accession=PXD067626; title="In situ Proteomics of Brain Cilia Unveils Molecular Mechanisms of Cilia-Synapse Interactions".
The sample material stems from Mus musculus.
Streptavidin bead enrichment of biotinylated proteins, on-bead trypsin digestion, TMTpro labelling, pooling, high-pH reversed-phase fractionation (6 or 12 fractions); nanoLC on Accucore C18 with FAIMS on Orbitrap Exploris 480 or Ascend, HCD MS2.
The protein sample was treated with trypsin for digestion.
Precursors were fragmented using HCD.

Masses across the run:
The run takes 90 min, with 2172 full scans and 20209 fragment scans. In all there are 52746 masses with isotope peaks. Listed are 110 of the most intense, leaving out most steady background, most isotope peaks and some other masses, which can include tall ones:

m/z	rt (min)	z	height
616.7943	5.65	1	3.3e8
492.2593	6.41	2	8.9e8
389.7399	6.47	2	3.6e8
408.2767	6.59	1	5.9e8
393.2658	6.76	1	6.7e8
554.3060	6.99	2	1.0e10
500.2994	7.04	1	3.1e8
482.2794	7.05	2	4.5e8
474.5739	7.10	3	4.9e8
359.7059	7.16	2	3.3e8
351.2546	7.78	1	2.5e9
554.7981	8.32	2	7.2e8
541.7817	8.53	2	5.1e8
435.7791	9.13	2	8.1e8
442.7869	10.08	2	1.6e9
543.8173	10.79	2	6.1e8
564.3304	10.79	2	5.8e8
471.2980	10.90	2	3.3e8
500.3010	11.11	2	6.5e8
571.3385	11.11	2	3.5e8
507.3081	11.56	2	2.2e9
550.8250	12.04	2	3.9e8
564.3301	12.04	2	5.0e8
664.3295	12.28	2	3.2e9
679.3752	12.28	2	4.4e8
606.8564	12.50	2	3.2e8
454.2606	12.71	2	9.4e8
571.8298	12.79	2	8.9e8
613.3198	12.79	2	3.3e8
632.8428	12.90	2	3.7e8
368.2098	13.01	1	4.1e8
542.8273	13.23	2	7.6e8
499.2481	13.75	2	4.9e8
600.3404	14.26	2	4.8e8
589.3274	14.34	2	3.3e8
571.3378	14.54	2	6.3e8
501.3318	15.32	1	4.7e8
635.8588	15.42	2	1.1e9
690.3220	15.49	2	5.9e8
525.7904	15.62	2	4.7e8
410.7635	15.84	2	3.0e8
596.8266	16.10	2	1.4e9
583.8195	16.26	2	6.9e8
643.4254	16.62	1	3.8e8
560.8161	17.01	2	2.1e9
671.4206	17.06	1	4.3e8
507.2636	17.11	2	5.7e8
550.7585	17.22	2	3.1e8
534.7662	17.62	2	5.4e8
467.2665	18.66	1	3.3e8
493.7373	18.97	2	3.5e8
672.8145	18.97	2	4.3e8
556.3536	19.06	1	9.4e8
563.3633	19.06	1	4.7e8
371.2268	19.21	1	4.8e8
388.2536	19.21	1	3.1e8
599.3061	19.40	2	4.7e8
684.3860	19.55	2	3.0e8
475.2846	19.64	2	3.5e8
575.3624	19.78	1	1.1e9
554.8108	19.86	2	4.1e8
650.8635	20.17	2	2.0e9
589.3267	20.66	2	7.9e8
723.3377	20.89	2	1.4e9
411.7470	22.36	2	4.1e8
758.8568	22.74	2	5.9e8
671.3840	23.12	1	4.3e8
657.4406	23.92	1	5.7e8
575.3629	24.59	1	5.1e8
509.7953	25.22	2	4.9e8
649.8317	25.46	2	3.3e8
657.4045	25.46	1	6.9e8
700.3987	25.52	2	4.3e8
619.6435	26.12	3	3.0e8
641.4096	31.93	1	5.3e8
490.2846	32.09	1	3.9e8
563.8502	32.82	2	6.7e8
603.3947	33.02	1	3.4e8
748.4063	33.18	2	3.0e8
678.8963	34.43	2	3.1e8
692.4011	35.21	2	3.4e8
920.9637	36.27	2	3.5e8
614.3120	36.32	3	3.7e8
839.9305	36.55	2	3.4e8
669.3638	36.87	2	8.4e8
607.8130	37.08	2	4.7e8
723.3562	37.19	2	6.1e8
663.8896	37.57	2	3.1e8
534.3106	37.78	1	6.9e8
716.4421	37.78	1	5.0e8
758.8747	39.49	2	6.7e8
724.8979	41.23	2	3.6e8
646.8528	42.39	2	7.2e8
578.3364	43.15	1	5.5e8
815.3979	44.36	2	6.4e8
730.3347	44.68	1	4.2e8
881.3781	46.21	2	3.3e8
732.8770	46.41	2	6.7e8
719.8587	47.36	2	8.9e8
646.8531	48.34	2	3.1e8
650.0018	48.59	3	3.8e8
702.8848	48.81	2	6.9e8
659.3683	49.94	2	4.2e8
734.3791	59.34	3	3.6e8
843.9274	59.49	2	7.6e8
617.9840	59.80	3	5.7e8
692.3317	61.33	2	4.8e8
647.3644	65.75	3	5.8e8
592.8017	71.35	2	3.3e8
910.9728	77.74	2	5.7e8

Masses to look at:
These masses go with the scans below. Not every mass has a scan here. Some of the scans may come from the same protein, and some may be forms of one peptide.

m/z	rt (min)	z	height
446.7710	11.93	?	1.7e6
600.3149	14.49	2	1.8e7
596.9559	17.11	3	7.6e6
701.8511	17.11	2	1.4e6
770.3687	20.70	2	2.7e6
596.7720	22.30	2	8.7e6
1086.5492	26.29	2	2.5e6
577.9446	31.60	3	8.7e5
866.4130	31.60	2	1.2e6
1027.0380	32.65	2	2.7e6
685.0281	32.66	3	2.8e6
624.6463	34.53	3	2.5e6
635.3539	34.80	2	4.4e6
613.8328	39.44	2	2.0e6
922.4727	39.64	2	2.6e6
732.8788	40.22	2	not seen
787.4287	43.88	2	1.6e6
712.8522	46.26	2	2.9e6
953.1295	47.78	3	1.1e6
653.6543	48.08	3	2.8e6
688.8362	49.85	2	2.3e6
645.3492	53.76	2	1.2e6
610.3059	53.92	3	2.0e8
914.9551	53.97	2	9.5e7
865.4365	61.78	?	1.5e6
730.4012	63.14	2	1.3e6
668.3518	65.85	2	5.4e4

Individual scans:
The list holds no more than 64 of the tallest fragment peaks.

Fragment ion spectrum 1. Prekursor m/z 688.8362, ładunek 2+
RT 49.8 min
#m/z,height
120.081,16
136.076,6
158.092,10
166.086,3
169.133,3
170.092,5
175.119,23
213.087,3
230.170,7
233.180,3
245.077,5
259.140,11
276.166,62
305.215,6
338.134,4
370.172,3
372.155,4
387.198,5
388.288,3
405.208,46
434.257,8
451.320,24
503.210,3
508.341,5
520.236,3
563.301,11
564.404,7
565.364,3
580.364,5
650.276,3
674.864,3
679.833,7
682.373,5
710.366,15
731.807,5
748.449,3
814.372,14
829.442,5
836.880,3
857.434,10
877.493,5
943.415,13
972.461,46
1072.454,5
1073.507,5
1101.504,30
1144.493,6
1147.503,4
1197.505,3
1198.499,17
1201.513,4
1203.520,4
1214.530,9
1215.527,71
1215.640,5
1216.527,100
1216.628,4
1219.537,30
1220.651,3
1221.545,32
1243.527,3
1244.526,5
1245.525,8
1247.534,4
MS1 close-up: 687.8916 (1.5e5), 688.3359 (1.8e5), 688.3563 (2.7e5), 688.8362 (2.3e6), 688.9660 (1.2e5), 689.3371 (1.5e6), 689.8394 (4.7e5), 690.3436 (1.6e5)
ID: [TMTpro]-EEFFDETR (0.99)
Peak labels: y2 (276.17), y3 (405.21), b5 (972.46), b6 (1101.50), y1 (175.12), immonium F (120.08), b3 (710.37), y6 (814.37), y7 (943.42), y2-NH3 (259.14), b2 (563.30), y1-NH3 (158.09), b4 (857.43), b1 (434.26), prec-H2O^2 (679.83), cleaved tag (305.22), a6 (1073.51), a3 (682.37), y3-H2O (387.20), internal DE (245.08), a4 (829.44), y4-NH3 (503.21), y4 (520.24), y5-NH3 (650.28)

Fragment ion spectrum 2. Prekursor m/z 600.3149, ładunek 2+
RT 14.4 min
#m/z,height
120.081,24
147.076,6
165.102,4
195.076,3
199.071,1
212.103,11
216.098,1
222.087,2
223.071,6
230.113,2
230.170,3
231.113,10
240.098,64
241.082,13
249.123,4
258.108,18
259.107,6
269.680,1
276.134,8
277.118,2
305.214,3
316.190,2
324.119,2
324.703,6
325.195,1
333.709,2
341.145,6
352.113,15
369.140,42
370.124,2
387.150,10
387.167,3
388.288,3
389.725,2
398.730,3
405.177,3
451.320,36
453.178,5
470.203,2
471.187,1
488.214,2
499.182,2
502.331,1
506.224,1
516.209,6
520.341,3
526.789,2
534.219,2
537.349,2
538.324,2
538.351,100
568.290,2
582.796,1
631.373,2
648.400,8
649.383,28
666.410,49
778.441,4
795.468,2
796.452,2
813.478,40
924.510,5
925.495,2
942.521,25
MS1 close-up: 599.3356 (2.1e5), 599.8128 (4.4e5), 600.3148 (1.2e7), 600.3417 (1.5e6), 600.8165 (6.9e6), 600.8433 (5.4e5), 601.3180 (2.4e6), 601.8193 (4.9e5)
ID: EQEFQSK[TMTpro] (0.99)
Peak labels: y2 (538.35), b2-H2O (240.10), y3 (666.41), b3-H2O (369.14), y4 (813.48), y1 (451.32), y3-NH3 (649.38), y5 (942.52), immonium F (120.08), b2 (258.11), b2-NH3 (241.08), b3 (387.15), y3-H2O (648.40), internal FQ (276.13), internal EF-H2O (259.11), b4-H2O (516.21), y5-H2O (924.51), internal EF-CO (249.12), internal QEF (405.18), internal QEF-H2O (387.17), y2-H2O (520.34), y4-NH3^2 (398.73), cleaved tag (305.21), internal EF (277.12), y5-NH3 (925.50), y6-H2O^2 (526.79), b3-NH3 (370.12), y4-NH3 (796.45), y4-H2O (795.47), b4 (534.22), a2 (230.11), internal QS (216.10), a4 (506.22)

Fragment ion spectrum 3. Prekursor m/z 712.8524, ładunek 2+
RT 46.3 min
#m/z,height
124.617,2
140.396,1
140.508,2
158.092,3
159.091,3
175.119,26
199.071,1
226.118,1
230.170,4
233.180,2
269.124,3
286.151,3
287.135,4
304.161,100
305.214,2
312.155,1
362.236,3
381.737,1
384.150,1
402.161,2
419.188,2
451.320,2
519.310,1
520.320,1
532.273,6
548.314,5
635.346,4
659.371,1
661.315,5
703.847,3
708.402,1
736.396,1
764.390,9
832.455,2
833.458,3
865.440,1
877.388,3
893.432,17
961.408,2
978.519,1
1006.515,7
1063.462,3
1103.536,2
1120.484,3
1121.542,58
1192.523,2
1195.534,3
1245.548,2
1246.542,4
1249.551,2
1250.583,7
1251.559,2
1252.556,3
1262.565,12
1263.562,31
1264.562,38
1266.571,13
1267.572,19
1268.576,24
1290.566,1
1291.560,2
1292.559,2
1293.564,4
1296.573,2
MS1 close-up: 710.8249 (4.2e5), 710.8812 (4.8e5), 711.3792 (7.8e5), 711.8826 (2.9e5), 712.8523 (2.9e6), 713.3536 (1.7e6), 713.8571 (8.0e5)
ID: [TMTpro]-GWSEELDER (0.99)
Peak labels: y2 (304.16), b7 (1121.54), y1 (175.12), b5 (893.43), b4 (764.39), b6 (1006.52), b8 (1250.58), y4 (532.27), y5 (661.32), b2 (548.31), y2-NH3 (287.14), b3 (635.35), y2-H2O (286.15), y1-NH3 (158.09), b1 (362.24), y7 (877.39), y8 (1063.46), immonium W (159.09), prec-H2O^2 (703.85), y3-NH3 (402.16), cleaved tag (305.21), y3 (419.19), b7-H2O (1103.54), a5 (865.44), a6 (978.52), a2 (520.32), a4 (736.40)

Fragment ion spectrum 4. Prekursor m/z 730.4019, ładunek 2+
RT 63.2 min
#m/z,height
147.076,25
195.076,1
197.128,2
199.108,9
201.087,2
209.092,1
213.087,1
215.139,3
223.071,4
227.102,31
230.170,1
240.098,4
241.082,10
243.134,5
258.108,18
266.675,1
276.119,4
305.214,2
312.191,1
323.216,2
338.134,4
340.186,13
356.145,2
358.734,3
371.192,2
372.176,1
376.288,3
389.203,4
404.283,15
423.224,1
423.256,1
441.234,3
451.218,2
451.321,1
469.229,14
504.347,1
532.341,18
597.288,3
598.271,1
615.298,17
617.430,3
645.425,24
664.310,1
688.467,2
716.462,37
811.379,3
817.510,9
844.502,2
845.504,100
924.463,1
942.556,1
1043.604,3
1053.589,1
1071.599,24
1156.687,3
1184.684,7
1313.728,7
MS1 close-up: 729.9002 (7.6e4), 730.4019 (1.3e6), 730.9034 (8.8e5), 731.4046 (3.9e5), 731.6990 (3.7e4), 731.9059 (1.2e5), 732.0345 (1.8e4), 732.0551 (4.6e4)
ID: [TMTpro]-VQLAEPELEQ (0.99)
Peak labels: b5 (845.50), b4 (716.46), internal EP (227.10), y1 (147.08), b7 (1071.60), b3 (645.43), y2-H2O (258.11), b2 (532.34), y5 (615.30), b1 (404.28), internal EPEL (469.23), internal PEL (340.19), a5 (817.51), internal EP-CO (199.11), b8 (1184.68), b9 (1313.73), internal EL (243.13), internal EPE-H2O (338.13), y2 (276.12), y3 (389.20), a3 (617.43), a1 (376.29), y5-H2O (597.29), a7 (1043.60), internal EL-CO (215.14), a8 (1156.69), a4 (688.47), internal AE (201.09), cleaved tag (305.21), internal EPE (356.15), y3-H2O (371.19), y3-NH3 (372.18), b6 (942.56), b7-H2O (1053.59), internal EP-H2O (209.09), y5-NH3 (598.27), a2 (504.35)

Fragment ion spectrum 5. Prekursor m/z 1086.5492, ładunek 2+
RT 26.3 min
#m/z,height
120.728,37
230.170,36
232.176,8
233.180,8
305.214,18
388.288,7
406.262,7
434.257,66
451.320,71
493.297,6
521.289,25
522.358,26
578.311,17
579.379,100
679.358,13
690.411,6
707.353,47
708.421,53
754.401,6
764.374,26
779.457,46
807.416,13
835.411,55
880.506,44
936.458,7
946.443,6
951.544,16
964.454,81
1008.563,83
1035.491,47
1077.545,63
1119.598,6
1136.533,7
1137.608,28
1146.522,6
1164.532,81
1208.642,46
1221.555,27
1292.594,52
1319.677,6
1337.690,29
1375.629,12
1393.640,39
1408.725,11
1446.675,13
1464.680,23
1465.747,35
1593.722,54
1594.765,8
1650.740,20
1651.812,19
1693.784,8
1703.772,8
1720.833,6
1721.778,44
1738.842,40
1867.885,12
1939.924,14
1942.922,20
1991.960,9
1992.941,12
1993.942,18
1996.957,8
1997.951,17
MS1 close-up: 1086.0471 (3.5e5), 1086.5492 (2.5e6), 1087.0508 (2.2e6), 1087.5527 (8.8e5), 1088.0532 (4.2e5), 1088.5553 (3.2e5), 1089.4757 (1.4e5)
ID: [TMTpro]-ESGEGAEAEGATAEGAK[TMTpro] (0.99)
Peak labels: y3 (579.38), y8 (1008.56), b7 (964.45), b9 (1164.53), y1 (451.32), b1 (434.26), prec-H2O^2 (1077.55), b6 (835.41), b14 (1593.72), y4 (708.42), b11 (1292.59), b8 (1035.49), b4 (707.35), y10 (1208.64), y5 (779.46), b16 (1721.78), y6 (880.51), y16 (1738.84), b12 (1393.64), y13 (1465.75), y11 (1337.69), y9 (1137.61), b10 (1221.56), b5 (764.37), y2 (522.36), b2 (521.29), b13 (1464.68), b15 (1650.74), y15 (1651.81), cleaved tag (305.21), b3 (578.31), y7 (951.54), a6 (807.42), b13-H2O (1446.68), a4 (679.36), b12-H2O (1375.63), y12 (1408.73), a16 (1693.78), b16-H2O (1703.77), a9 (1136.53), a7 (936.46), a1 (406.26), a2 (493.30), b7-H2O (946.44), y9-H2O (1119.60), y11-H2O (1319.68), y4-H2O (690.41), b9-H2O (1146.52), y16-H2O (1720.83)

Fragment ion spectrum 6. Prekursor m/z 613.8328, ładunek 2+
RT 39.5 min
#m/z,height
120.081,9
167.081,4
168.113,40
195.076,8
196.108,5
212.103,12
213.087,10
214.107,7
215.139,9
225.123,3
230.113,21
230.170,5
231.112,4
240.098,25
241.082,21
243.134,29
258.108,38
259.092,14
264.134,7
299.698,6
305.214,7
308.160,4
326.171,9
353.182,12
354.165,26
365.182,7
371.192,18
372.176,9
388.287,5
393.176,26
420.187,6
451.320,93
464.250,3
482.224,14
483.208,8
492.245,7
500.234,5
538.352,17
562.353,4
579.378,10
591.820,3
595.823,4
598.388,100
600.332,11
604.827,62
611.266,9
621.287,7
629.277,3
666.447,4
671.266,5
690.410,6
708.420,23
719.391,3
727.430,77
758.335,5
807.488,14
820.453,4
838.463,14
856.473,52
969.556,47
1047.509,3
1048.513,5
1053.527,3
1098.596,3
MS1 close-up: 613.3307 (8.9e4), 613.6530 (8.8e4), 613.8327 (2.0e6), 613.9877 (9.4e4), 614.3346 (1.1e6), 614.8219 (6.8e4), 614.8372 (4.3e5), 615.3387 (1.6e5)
ID: QELEEFK[TMTpro] (0.99)
Peak labels: y2 (598.39), y1 (451.32), y3 (727.43), prec-H2O^2 (604.83), y4 (856.47), y5 (969.56), b2 (258.11), internal EL (243.13), b3-NH3 (354.17), b2-H2O (240.10), a2 (230.11), b2-NH3 (241.08), b3 (371.19), b4-H2O (482.22), internal EE (259.09), y4-H2O (838.46), b3-H2O (353.18), immonium F (120.08), internal EL-CO (215.14), internal ELE (372.18), b5-H2O (611.27), b4-NH3 (483.21), cleaved tag (305.21), b4 (500.23), b6-H2O (758.34), y6 (1098.60), internal EL-H2O (225.12), b5 (629.28)

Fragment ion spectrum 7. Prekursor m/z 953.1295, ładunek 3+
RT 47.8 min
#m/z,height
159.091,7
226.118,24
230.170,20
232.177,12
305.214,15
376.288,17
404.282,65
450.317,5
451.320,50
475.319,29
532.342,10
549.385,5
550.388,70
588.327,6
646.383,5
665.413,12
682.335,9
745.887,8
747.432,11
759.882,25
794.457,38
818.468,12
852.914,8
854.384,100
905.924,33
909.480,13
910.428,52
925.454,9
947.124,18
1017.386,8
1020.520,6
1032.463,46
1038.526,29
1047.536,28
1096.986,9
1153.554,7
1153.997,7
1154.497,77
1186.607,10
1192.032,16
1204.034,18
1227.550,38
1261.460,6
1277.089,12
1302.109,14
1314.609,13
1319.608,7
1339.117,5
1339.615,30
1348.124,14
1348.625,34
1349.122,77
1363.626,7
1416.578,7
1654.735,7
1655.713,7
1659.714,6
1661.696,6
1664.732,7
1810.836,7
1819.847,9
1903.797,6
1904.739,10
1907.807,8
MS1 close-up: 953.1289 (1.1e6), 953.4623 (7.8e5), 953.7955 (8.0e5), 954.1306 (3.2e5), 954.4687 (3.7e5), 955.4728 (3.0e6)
ID: [TMTpro]-VAGGGTAGGDRWEGEDEDEDVK[TMTpro] (0.99)
Peak labels: b20^2 (1154.50), y2 (550.39), b1 (404.28), b16^2 (910.43), y1 (451.32), b18^2 (1032.46), y21^2 (1227.55), y4 (794.46), y12^2 (905.92), y9 (1339.62), y6 (1038.53), b2 (475.32), b10 (1047.54), b13^2 (759.88), prec-H2O^3 (947.12), b21^2 (1204.03), a1 (376.29), y20^2 (1192.03), cleaved tag (305.21), y5 (909.48), y3 (665.41), b7 (818.47), b6 (747.43), b3 (532.34), b11-NH3 (1186.61), b19^2 (1096.99), b16 (1819.85), b15^2 (852.91), immonium W (159.09), y11 (1654.74), y12 (1810.84), y7 (1153.55), y6-H2O (1020.52), b5 (646.38)

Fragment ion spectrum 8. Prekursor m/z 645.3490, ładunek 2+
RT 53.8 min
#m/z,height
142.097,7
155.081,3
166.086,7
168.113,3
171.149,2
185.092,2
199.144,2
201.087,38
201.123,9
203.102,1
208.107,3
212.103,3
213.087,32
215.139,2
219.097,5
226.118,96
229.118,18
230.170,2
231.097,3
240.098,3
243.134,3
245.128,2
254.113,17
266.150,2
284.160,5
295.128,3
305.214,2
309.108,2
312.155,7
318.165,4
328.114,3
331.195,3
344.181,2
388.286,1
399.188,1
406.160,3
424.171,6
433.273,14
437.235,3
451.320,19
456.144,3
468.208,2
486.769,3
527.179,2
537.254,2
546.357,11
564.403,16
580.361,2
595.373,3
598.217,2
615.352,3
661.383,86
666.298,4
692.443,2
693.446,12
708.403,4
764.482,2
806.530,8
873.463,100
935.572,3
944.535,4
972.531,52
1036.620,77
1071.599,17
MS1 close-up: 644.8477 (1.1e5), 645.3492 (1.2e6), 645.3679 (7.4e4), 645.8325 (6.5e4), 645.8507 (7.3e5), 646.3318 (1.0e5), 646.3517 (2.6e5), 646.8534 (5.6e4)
ID: [TMTpro]-QIDPDVVEA (0.99)
Peak labels: b5 (873.46), b3 (661.38), b6 (972.53), y2-H2O (201.09), internal DP (213.09), internal ID (229.12), b7 (1071.60), b1 (433.27), b2 (546.36), internal ID-CO (201.12), internal PDV (312.16), y2 (219.10), y3 (318.17), a6 (944.54), internal DPD (328.11), cleaved tag (305.21), internal VV (199.14), internal VV-CO (171.15), internal DP-CO (185.09)

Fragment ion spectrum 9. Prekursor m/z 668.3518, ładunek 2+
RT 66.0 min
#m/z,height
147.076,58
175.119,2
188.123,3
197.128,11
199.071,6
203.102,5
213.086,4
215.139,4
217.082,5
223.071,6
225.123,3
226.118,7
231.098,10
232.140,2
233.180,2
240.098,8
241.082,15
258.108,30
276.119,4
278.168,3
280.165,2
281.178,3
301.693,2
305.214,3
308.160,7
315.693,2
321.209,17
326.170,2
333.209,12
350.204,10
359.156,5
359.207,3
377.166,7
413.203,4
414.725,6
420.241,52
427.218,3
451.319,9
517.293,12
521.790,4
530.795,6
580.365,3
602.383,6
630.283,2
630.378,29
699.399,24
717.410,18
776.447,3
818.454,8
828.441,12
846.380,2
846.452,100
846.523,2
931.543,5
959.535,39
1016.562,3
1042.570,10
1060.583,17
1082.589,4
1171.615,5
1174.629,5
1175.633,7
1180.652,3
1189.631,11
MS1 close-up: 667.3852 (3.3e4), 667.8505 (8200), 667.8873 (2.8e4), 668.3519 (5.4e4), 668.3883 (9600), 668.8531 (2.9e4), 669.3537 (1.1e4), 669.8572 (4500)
ID: [TMTpro]-DPLSEITEQ (0.99)
Peak labels: b5 (846.45), y1 (147.08), b1 (420.24), b6 (959.54), y2-H2O (258.11), b3 (630.38), b4-H2O (699.40), b4 (717.41), b7 (1060.58), b2 (517.29), b5-H2O (828.44), b8 (1189.63), internal IT-H2O (197.13), b7-H2O (1042.57), internal TE (231.10), a5 (818.45), y3 (377.17), internal SE-H2O (199.07), a3 (602.38), y3-H2O (359.16), b8-H2O (1171.62), internal TE-CO (203.10), internal SE (217.08), a6 (931.54), y2 (276.12), internal TE-H2O (213.09), internal IT (215.14), cleaved tag (305.21), internal PLSE (427.22)

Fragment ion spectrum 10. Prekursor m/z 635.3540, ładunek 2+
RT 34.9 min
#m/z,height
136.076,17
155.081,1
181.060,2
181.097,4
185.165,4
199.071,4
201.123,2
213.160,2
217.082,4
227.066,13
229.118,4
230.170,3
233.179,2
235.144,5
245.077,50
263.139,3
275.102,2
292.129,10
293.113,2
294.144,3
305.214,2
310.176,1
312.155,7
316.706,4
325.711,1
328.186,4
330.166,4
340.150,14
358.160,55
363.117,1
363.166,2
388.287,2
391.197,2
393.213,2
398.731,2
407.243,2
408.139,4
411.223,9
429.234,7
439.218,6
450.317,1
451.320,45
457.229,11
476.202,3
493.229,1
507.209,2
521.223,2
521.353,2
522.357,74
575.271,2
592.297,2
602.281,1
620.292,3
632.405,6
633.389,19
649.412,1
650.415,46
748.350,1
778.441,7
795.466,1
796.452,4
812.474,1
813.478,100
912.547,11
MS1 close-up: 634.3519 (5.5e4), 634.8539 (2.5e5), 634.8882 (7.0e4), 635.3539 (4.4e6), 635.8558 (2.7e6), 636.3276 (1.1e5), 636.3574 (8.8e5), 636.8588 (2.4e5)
ID: EDLVYQAK[TMTpro] (0.99)
Peak labels: y4 (813.48), y2 (522.36), b3 (358.16), b2 (245.08), y3 (650.42), y1 (451.32), y3-NH3 (633.39), immonium Y (136.08), b3-H2O (340.15), b2-H2O (227.07), b4 (457.23), y5 (912.55), internal YQ (292.13), a4 (429.23), b4-H2O (439.22), y3-H2O (632.41), internal VY-CO (235.14), internal LV-CO (185.17), internal DLV (328.19), internal DL (229.12), y4-NH3 (796.45), a2 (217.08), a3 (330.17), internal VY (263.14), b5 (620.29), internal LV (213.16), internal DL-CO (201.12), cleaved tag (305.21), internal YQA (363.17), a5 (592.30), y4^2 (407.24), y4-NH3^2 (398.73), internal VYQ (391.20), y4-H2O (795.47), b5-H2O (602.28), b6 (748.35)

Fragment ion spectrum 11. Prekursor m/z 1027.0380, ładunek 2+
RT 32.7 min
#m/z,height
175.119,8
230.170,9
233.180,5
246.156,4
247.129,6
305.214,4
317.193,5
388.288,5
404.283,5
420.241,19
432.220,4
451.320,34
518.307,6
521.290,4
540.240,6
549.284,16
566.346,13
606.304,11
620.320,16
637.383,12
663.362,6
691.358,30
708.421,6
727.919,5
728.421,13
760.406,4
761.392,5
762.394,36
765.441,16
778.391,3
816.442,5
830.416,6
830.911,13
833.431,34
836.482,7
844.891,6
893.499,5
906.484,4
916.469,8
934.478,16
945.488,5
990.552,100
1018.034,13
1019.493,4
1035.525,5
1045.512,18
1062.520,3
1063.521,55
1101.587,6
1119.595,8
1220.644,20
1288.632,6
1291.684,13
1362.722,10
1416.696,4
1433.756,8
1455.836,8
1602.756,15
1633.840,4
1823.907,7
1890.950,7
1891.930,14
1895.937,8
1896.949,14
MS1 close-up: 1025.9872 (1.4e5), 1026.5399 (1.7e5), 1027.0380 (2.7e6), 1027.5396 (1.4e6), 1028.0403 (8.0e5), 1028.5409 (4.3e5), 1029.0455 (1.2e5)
ID: [TMTpro]-DEAAAATEPGAGAADK[TMTpro] (0.99)
Peak labels: y8 (990.55), b8 (1063.52), b5 (762.39), b6 (833.43), y1 (451.32), b4 (691.36), y10 (1220.64), b1 (420.24), b8-H2O (1045.51), b3 (620.32), b7 (934.48), b2 (549.28), y5 (765.44), b15 (1602.76), y2 (566.35), y11 (1291.68), prec-H2O^2 (1018.03), y3 (637.38), y12 (1362.72), b7-H2O (916.47), y9 (1119.60), y13 (1433.76), y6 (836.48), b11 (1288.63), y9-H2O (1101.59), a4 (663.36), y4 (708.42), a8 (1035.53), y7 (893.50), a7 (906.48), a2 (521.29), cleaved tag (305.21), b13 (1416.70), y15 (1633.84)

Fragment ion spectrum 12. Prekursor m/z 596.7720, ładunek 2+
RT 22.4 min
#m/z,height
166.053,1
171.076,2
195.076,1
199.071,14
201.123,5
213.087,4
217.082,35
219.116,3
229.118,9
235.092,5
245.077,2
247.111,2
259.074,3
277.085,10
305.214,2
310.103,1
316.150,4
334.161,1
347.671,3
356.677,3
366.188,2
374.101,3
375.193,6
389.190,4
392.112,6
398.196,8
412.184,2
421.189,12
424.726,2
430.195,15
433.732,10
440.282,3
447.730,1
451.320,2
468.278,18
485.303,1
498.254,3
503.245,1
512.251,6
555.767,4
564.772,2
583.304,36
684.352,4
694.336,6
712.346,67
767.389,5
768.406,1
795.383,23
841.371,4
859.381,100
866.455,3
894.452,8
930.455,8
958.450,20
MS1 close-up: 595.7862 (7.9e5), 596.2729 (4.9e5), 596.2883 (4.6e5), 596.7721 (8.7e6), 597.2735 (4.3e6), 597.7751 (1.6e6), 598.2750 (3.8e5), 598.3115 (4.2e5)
ID: [TMTpro]-YDEM[Oxidation]VES (0.98)
Peak labels: b4 (859.38), b3 (712.35), b2 (583.30), y2-H2O (217.08), b4-CH4SO (795.38), b5 (958.45), b1 (468.28), internal EM[Oxidation] (277.09), internal VE (229.12), b5-CH4SO (894.45), a5 (930.46), b3-H2O (694.34), internal DEM[Oxidation] (392.11), internal VE-CO (201.12), y2 (235.09), a3 (684.35), b4-H2O (841.37), y3-H2O (316.15), internal EM[Oxidation]-H2O (259.07), internal DEM[Oxidation]-H2O (374.10), internal M[Oxidation]V-CO (219.12), a1 (440.28), prec-CH4SO^2 (564.77), internal M[Oxidation]V (247.11), cleaved tag (305.21), internal DE (245.08), y3 (334.16)

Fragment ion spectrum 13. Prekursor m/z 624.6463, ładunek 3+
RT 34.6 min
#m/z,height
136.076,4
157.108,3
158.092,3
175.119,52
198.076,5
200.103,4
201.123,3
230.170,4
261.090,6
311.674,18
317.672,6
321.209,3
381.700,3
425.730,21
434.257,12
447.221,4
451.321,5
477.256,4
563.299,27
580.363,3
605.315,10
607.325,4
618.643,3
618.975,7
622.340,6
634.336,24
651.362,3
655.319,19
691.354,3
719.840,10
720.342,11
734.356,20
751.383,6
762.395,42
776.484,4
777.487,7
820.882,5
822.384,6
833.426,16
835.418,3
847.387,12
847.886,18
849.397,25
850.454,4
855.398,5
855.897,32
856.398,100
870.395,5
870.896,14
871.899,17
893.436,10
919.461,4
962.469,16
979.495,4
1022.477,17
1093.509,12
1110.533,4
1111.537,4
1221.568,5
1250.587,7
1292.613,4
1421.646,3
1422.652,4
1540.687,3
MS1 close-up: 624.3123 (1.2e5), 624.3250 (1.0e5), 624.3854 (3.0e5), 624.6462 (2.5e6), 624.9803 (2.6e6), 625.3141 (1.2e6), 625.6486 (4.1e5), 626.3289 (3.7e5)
ID: [TMTpro]-EEAQMEVEQYRR (0.99)
Peak labels: y1 (175.12), b4 (762.40), b2 (563.30), b3 (634.34), y6^2 (425.73), y5-NH3 (734.36), y10^2 (655.32), y4^2 (311.67), b6 (1022.48), y6-NH3 (833.43), y7-NH3 (962.47), b1 (434.26), y8-NH3 (1093.51), y11^2+i (720.34), y4-NH3 (605.32), y11^2 (719.84), b5 (893.44), prec-NH3^3 (618.98), b8 (1250.59), y4 (622.34), y5 (751.38), internal ME (261.09), y9-NH3 (1221.57), y6 (850.45), y10-NH3 (1292.61), y3-NH3 (477.26), immonium Y (136.08), y7 (979.50), y11-NH3+i (1422.65), y8+i (1111.54), y8 (1110.53), internal AQ (200.10), y1-H2O (157.11), prec-H2O^3 (618.64), y11-NH3 (1421.65), y1-NH3 (158.09)

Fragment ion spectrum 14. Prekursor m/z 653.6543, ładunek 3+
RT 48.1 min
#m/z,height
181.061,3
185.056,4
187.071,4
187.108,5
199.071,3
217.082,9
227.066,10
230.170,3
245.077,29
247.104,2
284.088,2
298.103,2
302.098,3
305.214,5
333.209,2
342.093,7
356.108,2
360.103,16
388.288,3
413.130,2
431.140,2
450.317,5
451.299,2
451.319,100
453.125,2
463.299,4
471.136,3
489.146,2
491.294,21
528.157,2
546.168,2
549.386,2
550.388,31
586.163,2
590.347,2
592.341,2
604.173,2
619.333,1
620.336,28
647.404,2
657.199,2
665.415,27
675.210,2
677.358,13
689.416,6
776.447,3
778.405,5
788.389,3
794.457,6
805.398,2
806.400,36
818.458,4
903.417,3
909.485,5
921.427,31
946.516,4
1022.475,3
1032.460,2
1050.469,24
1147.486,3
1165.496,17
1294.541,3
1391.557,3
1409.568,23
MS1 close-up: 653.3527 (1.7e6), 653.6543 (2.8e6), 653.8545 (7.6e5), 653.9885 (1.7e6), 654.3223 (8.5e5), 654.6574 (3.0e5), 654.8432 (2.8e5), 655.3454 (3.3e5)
Relative to scan 7, this peptide measures about 898.43 Da lighter. The peaks in common include scan 7's y1, y2, y3, y4 and y5. Shifted by that mass: scan 7's b16 to 921.43 (b5 here).
ID: [TMTpro]-WEGEDEDEDVK[TMTpro] (0.99)
Peak labels: y1 (451.32), b4 (806.40), y2 (550.39), b5 (921.43), internal ED (245.08), b2 (620.34), y3 (665.42), b6 (1050.47), b9 (1409.57), b1 (491.29), b7 (1165.50), internal DED (360.10), b3 (677.36), internal ED-H2O (227.07), internal ED-CO (217.08), internal DED-H2O (342.09), y4 (794.46), y5 (909.49), cleaved tag (305.21), a4 (778.41), a1 (463.30), internal EG (187.07), b5-H2O (903.42), y4-H2O (776.45), b4-H2O (788.39), b9-H2O (1391.56), internal GED (302.10), b8 (1294.54), a6 (1022.48), b7-H2O (1147.49), internal EDED (489.15), y3-H2O (647.40), b6-H2O (1032.46), internal EGED (431.14), a2 (592.34), internal GED-H2O (284.09), y3^2 (333.21)

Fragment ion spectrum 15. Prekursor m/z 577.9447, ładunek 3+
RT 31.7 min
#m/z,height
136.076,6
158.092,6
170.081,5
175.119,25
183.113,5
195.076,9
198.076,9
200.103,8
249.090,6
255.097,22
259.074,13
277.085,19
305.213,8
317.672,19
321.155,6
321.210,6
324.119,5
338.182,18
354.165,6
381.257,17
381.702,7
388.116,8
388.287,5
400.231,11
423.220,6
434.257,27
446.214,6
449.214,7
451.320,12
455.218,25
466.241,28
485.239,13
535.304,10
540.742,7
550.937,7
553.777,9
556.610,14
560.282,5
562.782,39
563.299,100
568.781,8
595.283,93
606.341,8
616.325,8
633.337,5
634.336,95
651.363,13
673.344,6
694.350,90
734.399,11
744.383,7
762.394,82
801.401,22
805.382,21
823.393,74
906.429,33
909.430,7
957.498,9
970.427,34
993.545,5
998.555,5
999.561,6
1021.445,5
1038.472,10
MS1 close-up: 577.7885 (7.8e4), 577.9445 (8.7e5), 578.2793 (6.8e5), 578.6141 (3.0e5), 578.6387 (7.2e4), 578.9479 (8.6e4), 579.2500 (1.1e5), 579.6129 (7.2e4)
Relative to scan 13, the neutral mass is about 140.10 Da lighter. Shared peaks include that scan's b1, b2, b3, b4 and y1. Shifted by that mass: that scan's y8 to 970.43 (y7 here).
ID: [TMTpro]-EEAQM[Oxidation]EVEQYR (0.99)
Peak labels: b2 (563.30), b3 (634.34), y4 (595.28), y5 (694.35), b4 (762.39), y6 (823.39), y7 (970.43), y7-CH4SO (906.43), y3 (466.24), b1 (434.26), y1 (175.12), y6-H2O (805.38), internal M[Oxidation]E (277.09), y2 (338.18), prec-CH4SO^3 (556.61), internal M[Oxidation]E-H2O (259.07), a4 (734.40), a2 (535.30), b6 (1038.47), internal AQ (200.10), a3 (606.34), cleaved tag (305.21), b3-H2O (616.33), y3-NH3 (449.21), b5 (909.43), b4-H2O (744.38), y8-H2O^2 (540.74), y2-NH3 (321.16), immonium Y (136.08), y1-NH3 (158.09), internal M[Oxidation]E-CO (249.09), b6-NH3 (1021.45)

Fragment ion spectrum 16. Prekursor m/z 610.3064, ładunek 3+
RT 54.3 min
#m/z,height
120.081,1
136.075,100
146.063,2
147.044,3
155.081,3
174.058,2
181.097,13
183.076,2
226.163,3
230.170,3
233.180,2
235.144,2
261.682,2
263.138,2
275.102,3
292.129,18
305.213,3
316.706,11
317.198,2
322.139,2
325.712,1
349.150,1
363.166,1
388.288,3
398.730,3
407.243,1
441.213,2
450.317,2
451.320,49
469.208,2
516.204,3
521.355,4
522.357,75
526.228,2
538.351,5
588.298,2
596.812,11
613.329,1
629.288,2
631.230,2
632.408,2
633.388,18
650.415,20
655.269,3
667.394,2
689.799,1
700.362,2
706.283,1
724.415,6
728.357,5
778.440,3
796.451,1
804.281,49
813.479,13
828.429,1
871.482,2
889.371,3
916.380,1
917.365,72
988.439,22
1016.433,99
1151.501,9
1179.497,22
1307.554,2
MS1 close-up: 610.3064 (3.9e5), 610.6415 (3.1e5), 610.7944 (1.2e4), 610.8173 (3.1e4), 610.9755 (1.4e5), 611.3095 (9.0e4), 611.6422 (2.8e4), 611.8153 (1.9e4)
Against scan 10, the neutral mass is about 559.20 Da heavier. The peaks in common include that scan's y1, y2, y3, y4 and y4^2. Moved by the same mass: scan 10's b2 to 804.28 (b6 here), b3 to 917.37 (b7 here), b4 to 1016.43 (b8 here), b5 to 1179.50 (b9 here), b6 to 1307.55 (b10 here).
ID: [Acetyl]-MDDREDLVYQAK[TMTpro] (0.99)
Peak labels: immonium Y (136.08), b8 (1016.43), y2 (522.36), b7 (917.37), y1 (451.32), b6 (804.28), a8 (988.44), b9 (1179.50), y3 (650.42), internal YQ (292.13), y3-NH3 (633.39), y4 (813.48), a9 (1151.50), internal DDRE (516.20), cleaved tag (305.21), y1^2 (226.16), a7 (889.37), y4-NH3^2 (398.73), internal VY-CO (235.14), y3-H2O (632.41), a1 (146.06), y2^2 (261.68), b10 (1307.55), y3-NH3^2 (317.20), internal VY (263.14), b1 (174.06), internal YQA (363.17), y4-NH3 (796.45), y4^2 (407.24), y3^2 (325.71), y11^2 (828.43), b11^2 (689.80)

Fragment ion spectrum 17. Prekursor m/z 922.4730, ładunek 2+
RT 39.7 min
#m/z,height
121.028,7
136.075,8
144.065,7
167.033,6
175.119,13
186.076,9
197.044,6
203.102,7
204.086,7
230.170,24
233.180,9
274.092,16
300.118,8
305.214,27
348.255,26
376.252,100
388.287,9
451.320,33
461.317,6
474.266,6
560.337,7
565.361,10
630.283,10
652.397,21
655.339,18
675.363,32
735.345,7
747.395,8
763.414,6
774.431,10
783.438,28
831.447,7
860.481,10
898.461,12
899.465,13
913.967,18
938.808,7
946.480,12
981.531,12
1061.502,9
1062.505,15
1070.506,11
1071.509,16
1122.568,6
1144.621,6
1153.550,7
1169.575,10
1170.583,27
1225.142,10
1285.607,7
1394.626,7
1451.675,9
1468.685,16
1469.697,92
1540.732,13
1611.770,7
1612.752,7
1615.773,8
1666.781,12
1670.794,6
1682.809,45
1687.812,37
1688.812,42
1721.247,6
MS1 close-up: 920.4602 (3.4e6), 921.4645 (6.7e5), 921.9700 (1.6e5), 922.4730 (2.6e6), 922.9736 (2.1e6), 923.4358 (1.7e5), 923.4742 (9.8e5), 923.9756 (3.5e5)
ID: [TMTpro]-APSDVGDDMSNK[TMTpro] (0.99)
Peak labels: b1 (376.25), y1 (451.32), b4 (675.36), y4 (783.44), cleaved tag (305.21), a1 (348.26), y3 (652.40), prec-NH3^2 (913.97), y11 (1468.69), y5+i (899.47), b7 (946.48), y5 (898.46), y7 (1070.51), y8 (1169.58), y2 (565.36), b5 (774.43), b8 (1061.50), y11-NH3 (1451.68), internal PSD (300.12), b3 (560.34), b6 (831.45)

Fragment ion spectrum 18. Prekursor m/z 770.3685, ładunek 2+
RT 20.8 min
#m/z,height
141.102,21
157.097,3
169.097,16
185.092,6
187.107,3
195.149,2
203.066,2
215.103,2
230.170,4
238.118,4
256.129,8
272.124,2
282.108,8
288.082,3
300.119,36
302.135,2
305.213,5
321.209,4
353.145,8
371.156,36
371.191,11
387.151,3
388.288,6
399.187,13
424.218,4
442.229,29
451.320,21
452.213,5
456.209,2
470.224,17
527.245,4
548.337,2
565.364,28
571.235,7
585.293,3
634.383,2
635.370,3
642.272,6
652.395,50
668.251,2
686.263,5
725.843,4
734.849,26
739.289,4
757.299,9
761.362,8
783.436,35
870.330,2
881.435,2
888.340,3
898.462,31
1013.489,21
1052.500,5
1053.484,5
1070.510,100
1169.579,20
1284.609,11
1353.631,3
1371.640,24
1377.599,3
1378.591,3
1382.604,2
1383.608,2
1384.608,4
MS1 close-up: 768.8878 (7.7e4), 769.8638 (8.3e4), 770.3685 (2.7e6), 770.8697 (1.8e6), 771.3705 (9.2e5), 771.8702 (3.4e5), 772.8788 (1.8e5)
Relative to scan 17, the neutral mass is about 304.21 Da lighter. Recurring here: scan 17's y1, y2, y3, y4, y5, y7 and y8. Shifted by that mass: that scan's b3 to 256.13, b4 to 371.16, b5 to 470.22, b6 to 527.25, b7 to 642.27.
ID: APSDVGDDMSNK[TMTpro] (0.99)
Peak labels: y7 (1070.51), y3 (652.40), b4 (371.16), internal PSD (300.12), y4 (783.44), y5 (898.46), a5 (442.23), y2 (565.36), y11^2 (734.85), y10 (1371.64), a2 (141.10), y6 (1013.49), y1 (451.32), y8 (1169.58), b5 (470.22), b2 (169.10), internal PSDV (399.19), y9 (1284.61), b8 (757.30), prec-H2O^2 (761.36), b4-H2O (353.15), b3 (256.13), internal PSD-H2O (282.11), internal PSDVGD (571.24), b7 (642.27), internal PS (185.09), y7-H2O (1052.50), y7-NH3 (1053.48), b5-H2O (452.21), cleaved tag (305.21), y11-H2O^2 (725.84), b8-H2O (739.29), b3-H2O (238.12), b6 (527.25), internal DV-CO (187.11), y3-NH3 (635.37), b9 (888.34), internal VG (157.10), y10-H2O (1353.63), internal GDD (288.08), internal DVGD (387.15), y8^2 (585.29), internal SDV (302.14), internal PSDVG (456.21), internal DV (215.10), y3-H2O (634.38), internal SD (203.07), internal DVG (272.12), y2-NH3 (548.34), y5-NH3 (881.44), b9-H2O (870.33)

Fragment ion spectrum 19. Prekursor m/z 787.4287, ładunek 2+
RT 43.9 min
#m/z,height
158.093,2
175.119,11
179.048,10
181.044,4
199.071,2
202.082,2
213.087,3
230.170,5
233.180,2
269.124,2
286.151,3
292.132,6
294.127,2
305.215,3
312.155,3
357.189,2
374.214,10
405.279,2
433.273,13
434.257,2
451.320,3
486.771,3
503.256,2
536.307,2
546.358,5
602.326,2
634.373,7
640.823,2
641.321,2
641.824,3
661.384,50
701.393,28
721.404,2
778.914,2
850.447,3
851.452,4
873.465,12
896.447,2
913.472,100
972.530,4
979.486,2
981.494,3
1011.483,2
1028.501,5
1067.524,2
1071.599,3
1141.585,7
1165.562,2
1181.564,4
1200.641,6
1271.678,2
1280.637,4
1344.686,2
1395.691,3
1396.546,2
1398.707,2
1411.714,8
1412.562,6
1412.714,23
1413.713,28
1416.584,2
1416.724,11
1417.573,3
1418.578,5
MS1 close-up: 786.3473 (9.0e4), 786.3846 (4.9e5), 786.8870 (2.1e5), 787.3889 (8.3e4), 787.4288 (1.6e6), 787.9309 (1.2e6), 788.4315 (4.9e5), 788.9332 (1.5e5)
Compared with scan 8, this peptide measures about 284.16 Da heavier. Shared peaks include scan 8's b1, b2, b3, b5, b6 and b7. Shifted by that mass: scan 8's y2 to 503.26 (y4 here), y3 to 602.33 (y5 here).
ID: [TMTpro]-QIDPDVVEAQR (0.99)
Peak labels: y8 (913.47), b3 (661.38), y6 (701.39), b1 (433.27), b5 (873.47), y1 (175.12), y3 (374.21), y10 (1141.59), b8 (1200.64), b2 (546.36), y9 (1028.50), b6 (972.53), internal DP (213.09), b7 (1071.60), cleaved tag (305.22), y2-NH3 (286.15), internal PDV (312.16), prec-NH3^2 (778.91), a1 (405.28), y1-NH3 (158.09), y8-NH3 (896.45), y4 (503.26), b9 (1271.68), y3-NH3 (357.19), y5 (602.33)

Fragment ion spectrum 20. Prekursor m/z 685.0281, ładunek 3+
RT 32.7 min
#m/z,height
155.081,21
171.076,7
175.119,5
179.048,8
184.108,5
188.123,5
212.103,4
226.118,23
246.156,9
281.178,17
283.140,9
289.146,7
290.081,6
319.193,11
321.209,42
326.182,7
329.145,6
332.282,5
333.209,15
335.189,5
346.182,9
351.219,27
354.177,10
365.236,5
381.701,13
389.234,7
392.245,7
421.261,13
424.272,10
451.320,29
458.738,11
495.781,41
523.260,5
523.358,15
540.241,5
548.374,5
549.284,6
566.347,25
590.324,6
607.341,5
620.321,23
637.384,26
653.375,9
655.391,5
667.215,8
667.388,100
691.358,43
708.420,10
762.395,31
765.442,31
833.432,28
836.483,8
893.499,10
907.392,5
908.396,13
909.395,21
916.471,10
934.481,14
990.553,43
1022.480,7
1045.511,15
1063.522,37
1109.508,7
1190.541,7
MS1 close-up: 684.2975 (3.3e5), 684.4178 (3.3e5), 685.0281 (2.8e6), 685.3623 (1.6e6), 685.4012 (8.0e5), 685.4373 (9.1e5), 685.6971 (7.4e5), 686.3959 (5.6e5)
The same neutral mass as scan 11, in a different charge state and at about the same time. Recurring here: that scan's y1, y2, y3, y4, y5, y6, y7 and y8.
ID: [TMTpro]-DEAAAATEPGAGAADK[TMTpro] (0.99)
Peak labels: y8 (990.55), b4 (691.36), y8^2 (495.78), b8 (1063.52), b5 (762.40), y5 (765.44), y1 (451.32), b6 (833.43), y3 (637.38), y2 (566.35), internal PGA (226.12), b3 (620.32), internal PG (155.08), b8-H2O (1045.51), b7 (934.48), y3^2 (319.19), y7 (893.50), b7-H2O (916.47), internal PGAGA (354.18), y4 (708.42), internal PGAG (283.14), y6 (836.48), a1 (392.25), b2 (549.28)

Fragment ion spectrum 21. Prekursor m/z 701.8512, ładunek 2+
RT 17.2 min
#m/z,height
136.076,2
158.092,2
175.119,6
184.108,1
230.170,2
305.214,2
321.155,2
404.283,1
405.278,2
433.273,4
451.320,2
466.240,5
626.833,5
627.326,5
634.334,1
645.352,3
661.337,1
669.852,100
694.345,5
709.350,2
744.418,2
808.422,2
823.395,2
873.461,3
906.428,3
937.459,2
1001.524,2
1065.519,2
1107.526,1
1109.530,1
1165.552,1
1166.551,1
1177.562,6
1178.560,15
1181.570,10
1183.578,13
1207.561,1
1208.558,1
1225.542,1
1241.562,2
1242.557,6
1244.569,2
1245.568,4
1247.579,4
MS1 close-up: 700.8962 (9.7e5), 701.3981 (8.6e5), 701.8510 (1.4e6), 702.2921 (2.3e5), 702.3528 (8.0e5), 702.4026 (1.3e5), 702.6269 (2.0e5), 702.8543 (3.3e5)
Against scan 15, this peptide measures about 329.12 Da lighter. The peaks in common include that scan's y1, y3, y5 and y6. Shifted by that mass: that scan's b4 to 433.27 (b1 here), b6 to 709.35 (b3 here).
ID: [TMTpro]-QM[Oxidation]EVEQYR (0.99)
Peak labels: prec-CH4SO^2 (669.85), y1 (175.12), y5 (694.35), y3 (466.24), b1 (433.27), y7-CH4SO (906.43), b5-CH4SO (873.46), b3-CH4SO (645.35), y2-NH3 (321.16), b5 (937.46), b4-CH4SO (744.42), y1-NH3 (158.09), b6-CH4SO (1001.52), a1 (405.28), b6 (1065.52), b3 (709.35), immonium Y (136.08), y6 (823.40), b4 (808.42), cleaved tag (305.21)

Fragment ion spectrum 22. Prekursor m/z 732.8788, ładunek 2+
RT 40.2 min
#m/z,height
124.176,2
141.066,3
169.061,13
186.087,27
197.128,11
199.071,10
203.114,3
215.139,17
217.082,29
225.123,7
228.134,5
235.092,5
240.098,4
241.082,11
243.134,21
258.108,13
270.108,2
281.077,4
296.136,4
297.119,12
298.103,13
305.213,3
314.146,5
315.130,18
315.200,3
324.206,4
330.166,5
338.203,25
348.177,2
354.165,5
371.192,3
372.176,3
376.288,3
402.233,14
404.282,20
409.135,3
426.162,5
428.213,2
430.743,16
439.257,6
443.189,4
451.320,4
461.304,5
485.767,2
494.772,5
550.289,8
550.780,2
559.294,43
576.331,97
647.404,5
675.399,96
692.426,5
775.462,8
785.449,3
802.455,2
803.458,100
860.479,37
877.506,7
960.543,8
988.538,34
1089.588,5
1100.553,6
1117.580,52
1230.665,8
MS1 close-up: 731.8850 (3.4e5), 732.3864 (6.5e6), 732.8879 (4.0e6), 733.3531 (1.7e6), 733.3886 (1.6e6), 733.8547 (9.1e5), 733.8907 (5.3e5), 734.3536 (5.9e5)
ID: [TMTpro]-VGDVQGQELES (0.99)
Peak labels: b5 (803.46), b3 (576.33), b4 (675.40), b8 (1117.58), b6 (860.48), b7 (988.54), y2-H2O (217.08), internal QG (186.09), internal EL (243.13), b1 (404.28), internal GQE (315.13), internal EL-CO (215.14), internal QE (258.11), internal GQE-H2O (297.12), b9 (1230.67), a7 (960.54), a5 (775.46), internal EL-H2O (225.12), b8-NH3 (1100.55), internal QGQ (314.15), internal ELE-H2O (354.17), a4 (647.40), y2 (235.09), b2 (461.30), y3-H2O (330.17), a8 (1089.59), internal VQ (228.13), internal QGQE (443.19), internal QE-H2O (240.10), internal QEL (371.19), cleaved tag (305.21), internal ELE (372.18), b5-H2O (785.45), a1 (376.29), y3 (348.18), internal GQEL (428.21)

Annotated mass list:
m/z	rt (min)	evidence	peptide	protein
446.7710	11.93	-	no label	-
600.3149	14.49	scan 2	EQEFQSK[TMTpro]	Atp6v1g2
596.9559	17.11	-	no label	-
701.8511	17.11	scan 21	[TMTpro]-QM[Oxidation]EVEQYR	Atp6v1g2
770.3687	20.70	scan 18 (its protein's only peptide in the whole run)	APSDVGDDMSNK[TMTpro]	Sdc4 (rests on one peptide)
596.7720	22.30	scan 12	[TMTpro]-YDEM[Oxidation]VES	Ywhae
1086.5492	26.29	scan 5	[TMTpro]-ESGEGAEAEGATAEGAK[TMTpro]	Marcks
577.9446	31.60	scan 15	[TMTpro]-EEAQM[Oxidation]EVEQYR	Atp6v1g2
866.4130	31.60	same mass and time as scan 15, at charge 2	[TMTpro]-EEAQM[Oxidation]EVEQYR	Atp6v1g2
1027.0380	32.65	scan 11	[TMTpro]-DEAAAATEPGAGAADK[TMTpro]	Marcks
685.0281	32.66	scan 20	[TMTpro]-DEAAAATEPGAGAADK[TMTpro]	Marcks
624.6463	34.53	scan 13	[TMTpro]-EEAQMEVEQYRR	Atp6v1g2
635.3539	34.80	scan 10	EDLVYQAK[TMTpro]	Ywhae
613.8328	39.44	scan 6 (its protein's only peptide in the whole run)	QELEEFK[TMTpro]	Pet100 (rests on one peptide)
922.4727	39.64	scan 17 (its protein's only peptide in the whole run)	[TMTpro]-APSDVGDDMSNK[TMTpro]	Sdc4 (rests on one peptide)
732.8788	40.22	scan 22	[TMTpro]-VGDVQGQELES	Vcpip1
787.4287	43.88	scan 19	[TMTpro]-QIDPDVVEAQR	Vcpip1
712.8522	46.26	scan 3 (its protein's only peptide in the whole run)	[TMTpro]-GWSEELDER	Arhgap12 (rests on one peptide)
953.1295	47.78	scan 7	[TMTpro]-VAGGGTAGGDRWEGEDEDEDVK[TMTpro]	Eif3j1 (or a close relative)
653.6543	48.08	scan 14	[TMTpro]-WEGEDEDEDVK[TMTpro]	Eif3j1 (or a close relative)
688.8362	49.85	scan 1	[TMTpro]-EEFFDETR	Pik3ca
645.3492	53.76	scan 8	[TMTpro]-QIDPDVVEA	Vcpip1
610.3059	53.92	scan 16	[Acetyl]-MDDREDLVYQAK[TMTpro]	Ywhae
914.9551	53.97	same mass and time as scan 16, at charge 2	[Acetyl]-MDDREDLVYQAK[TMTpro]	Ywhae
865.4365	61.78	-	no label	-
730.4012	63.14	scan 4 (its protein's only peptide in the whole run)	[TMTpro]-VQLAEPELEQ	Taco1 (rests on one peptide)
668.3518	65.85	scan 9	[TMTpro]-DPLSEITEQ	Pik3ca

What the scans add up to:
- Scans 1 and 9: 2 peptides of Phosphatidylinositol 4,5-bisphosphate 3-kinase catalytic subunit alpha isoform (Pik3ca, P42337). These scans cover residues 80-87 and 538-546 of its 1068 residues.
- Scans 2, 13, 15 and 21: 4 peptides of V-type proton ATPase subunit G 2 (Atp6v1g2, Q9WTT4). These scans cover residues 38-49 and 52-58 of its 118 residues.
- Scans 5, 11 and 20: 2 peptides of Myristoylated alanine-rich C-kinase substrate (Marcks, P26645). These scans cover residues 86-101 and 170-186 of its 309 residues.
- Scans 7 and 14: 2 peptides of Eukaryotic translation initiation factor 3 subunit J-A (Eif3j1, Q3UGC7). These scans cover residues 31-52 of its 261 residues. Each could also come from a close relative.
- Scans 8, 19 and 22: 3 peptides of Deubiquitinating protein VCPIP1 (Vcpip1, Q8CDG3). These scans cover residues 675-685 and 1095-1105 of its 1220 residues.
- Scans 10, 12 and 16: 3 peptides of 14-3-3 protein epsilon (Ywhae, P62259). These scans cover residues 1-12 and 20-26 of its 255 residues.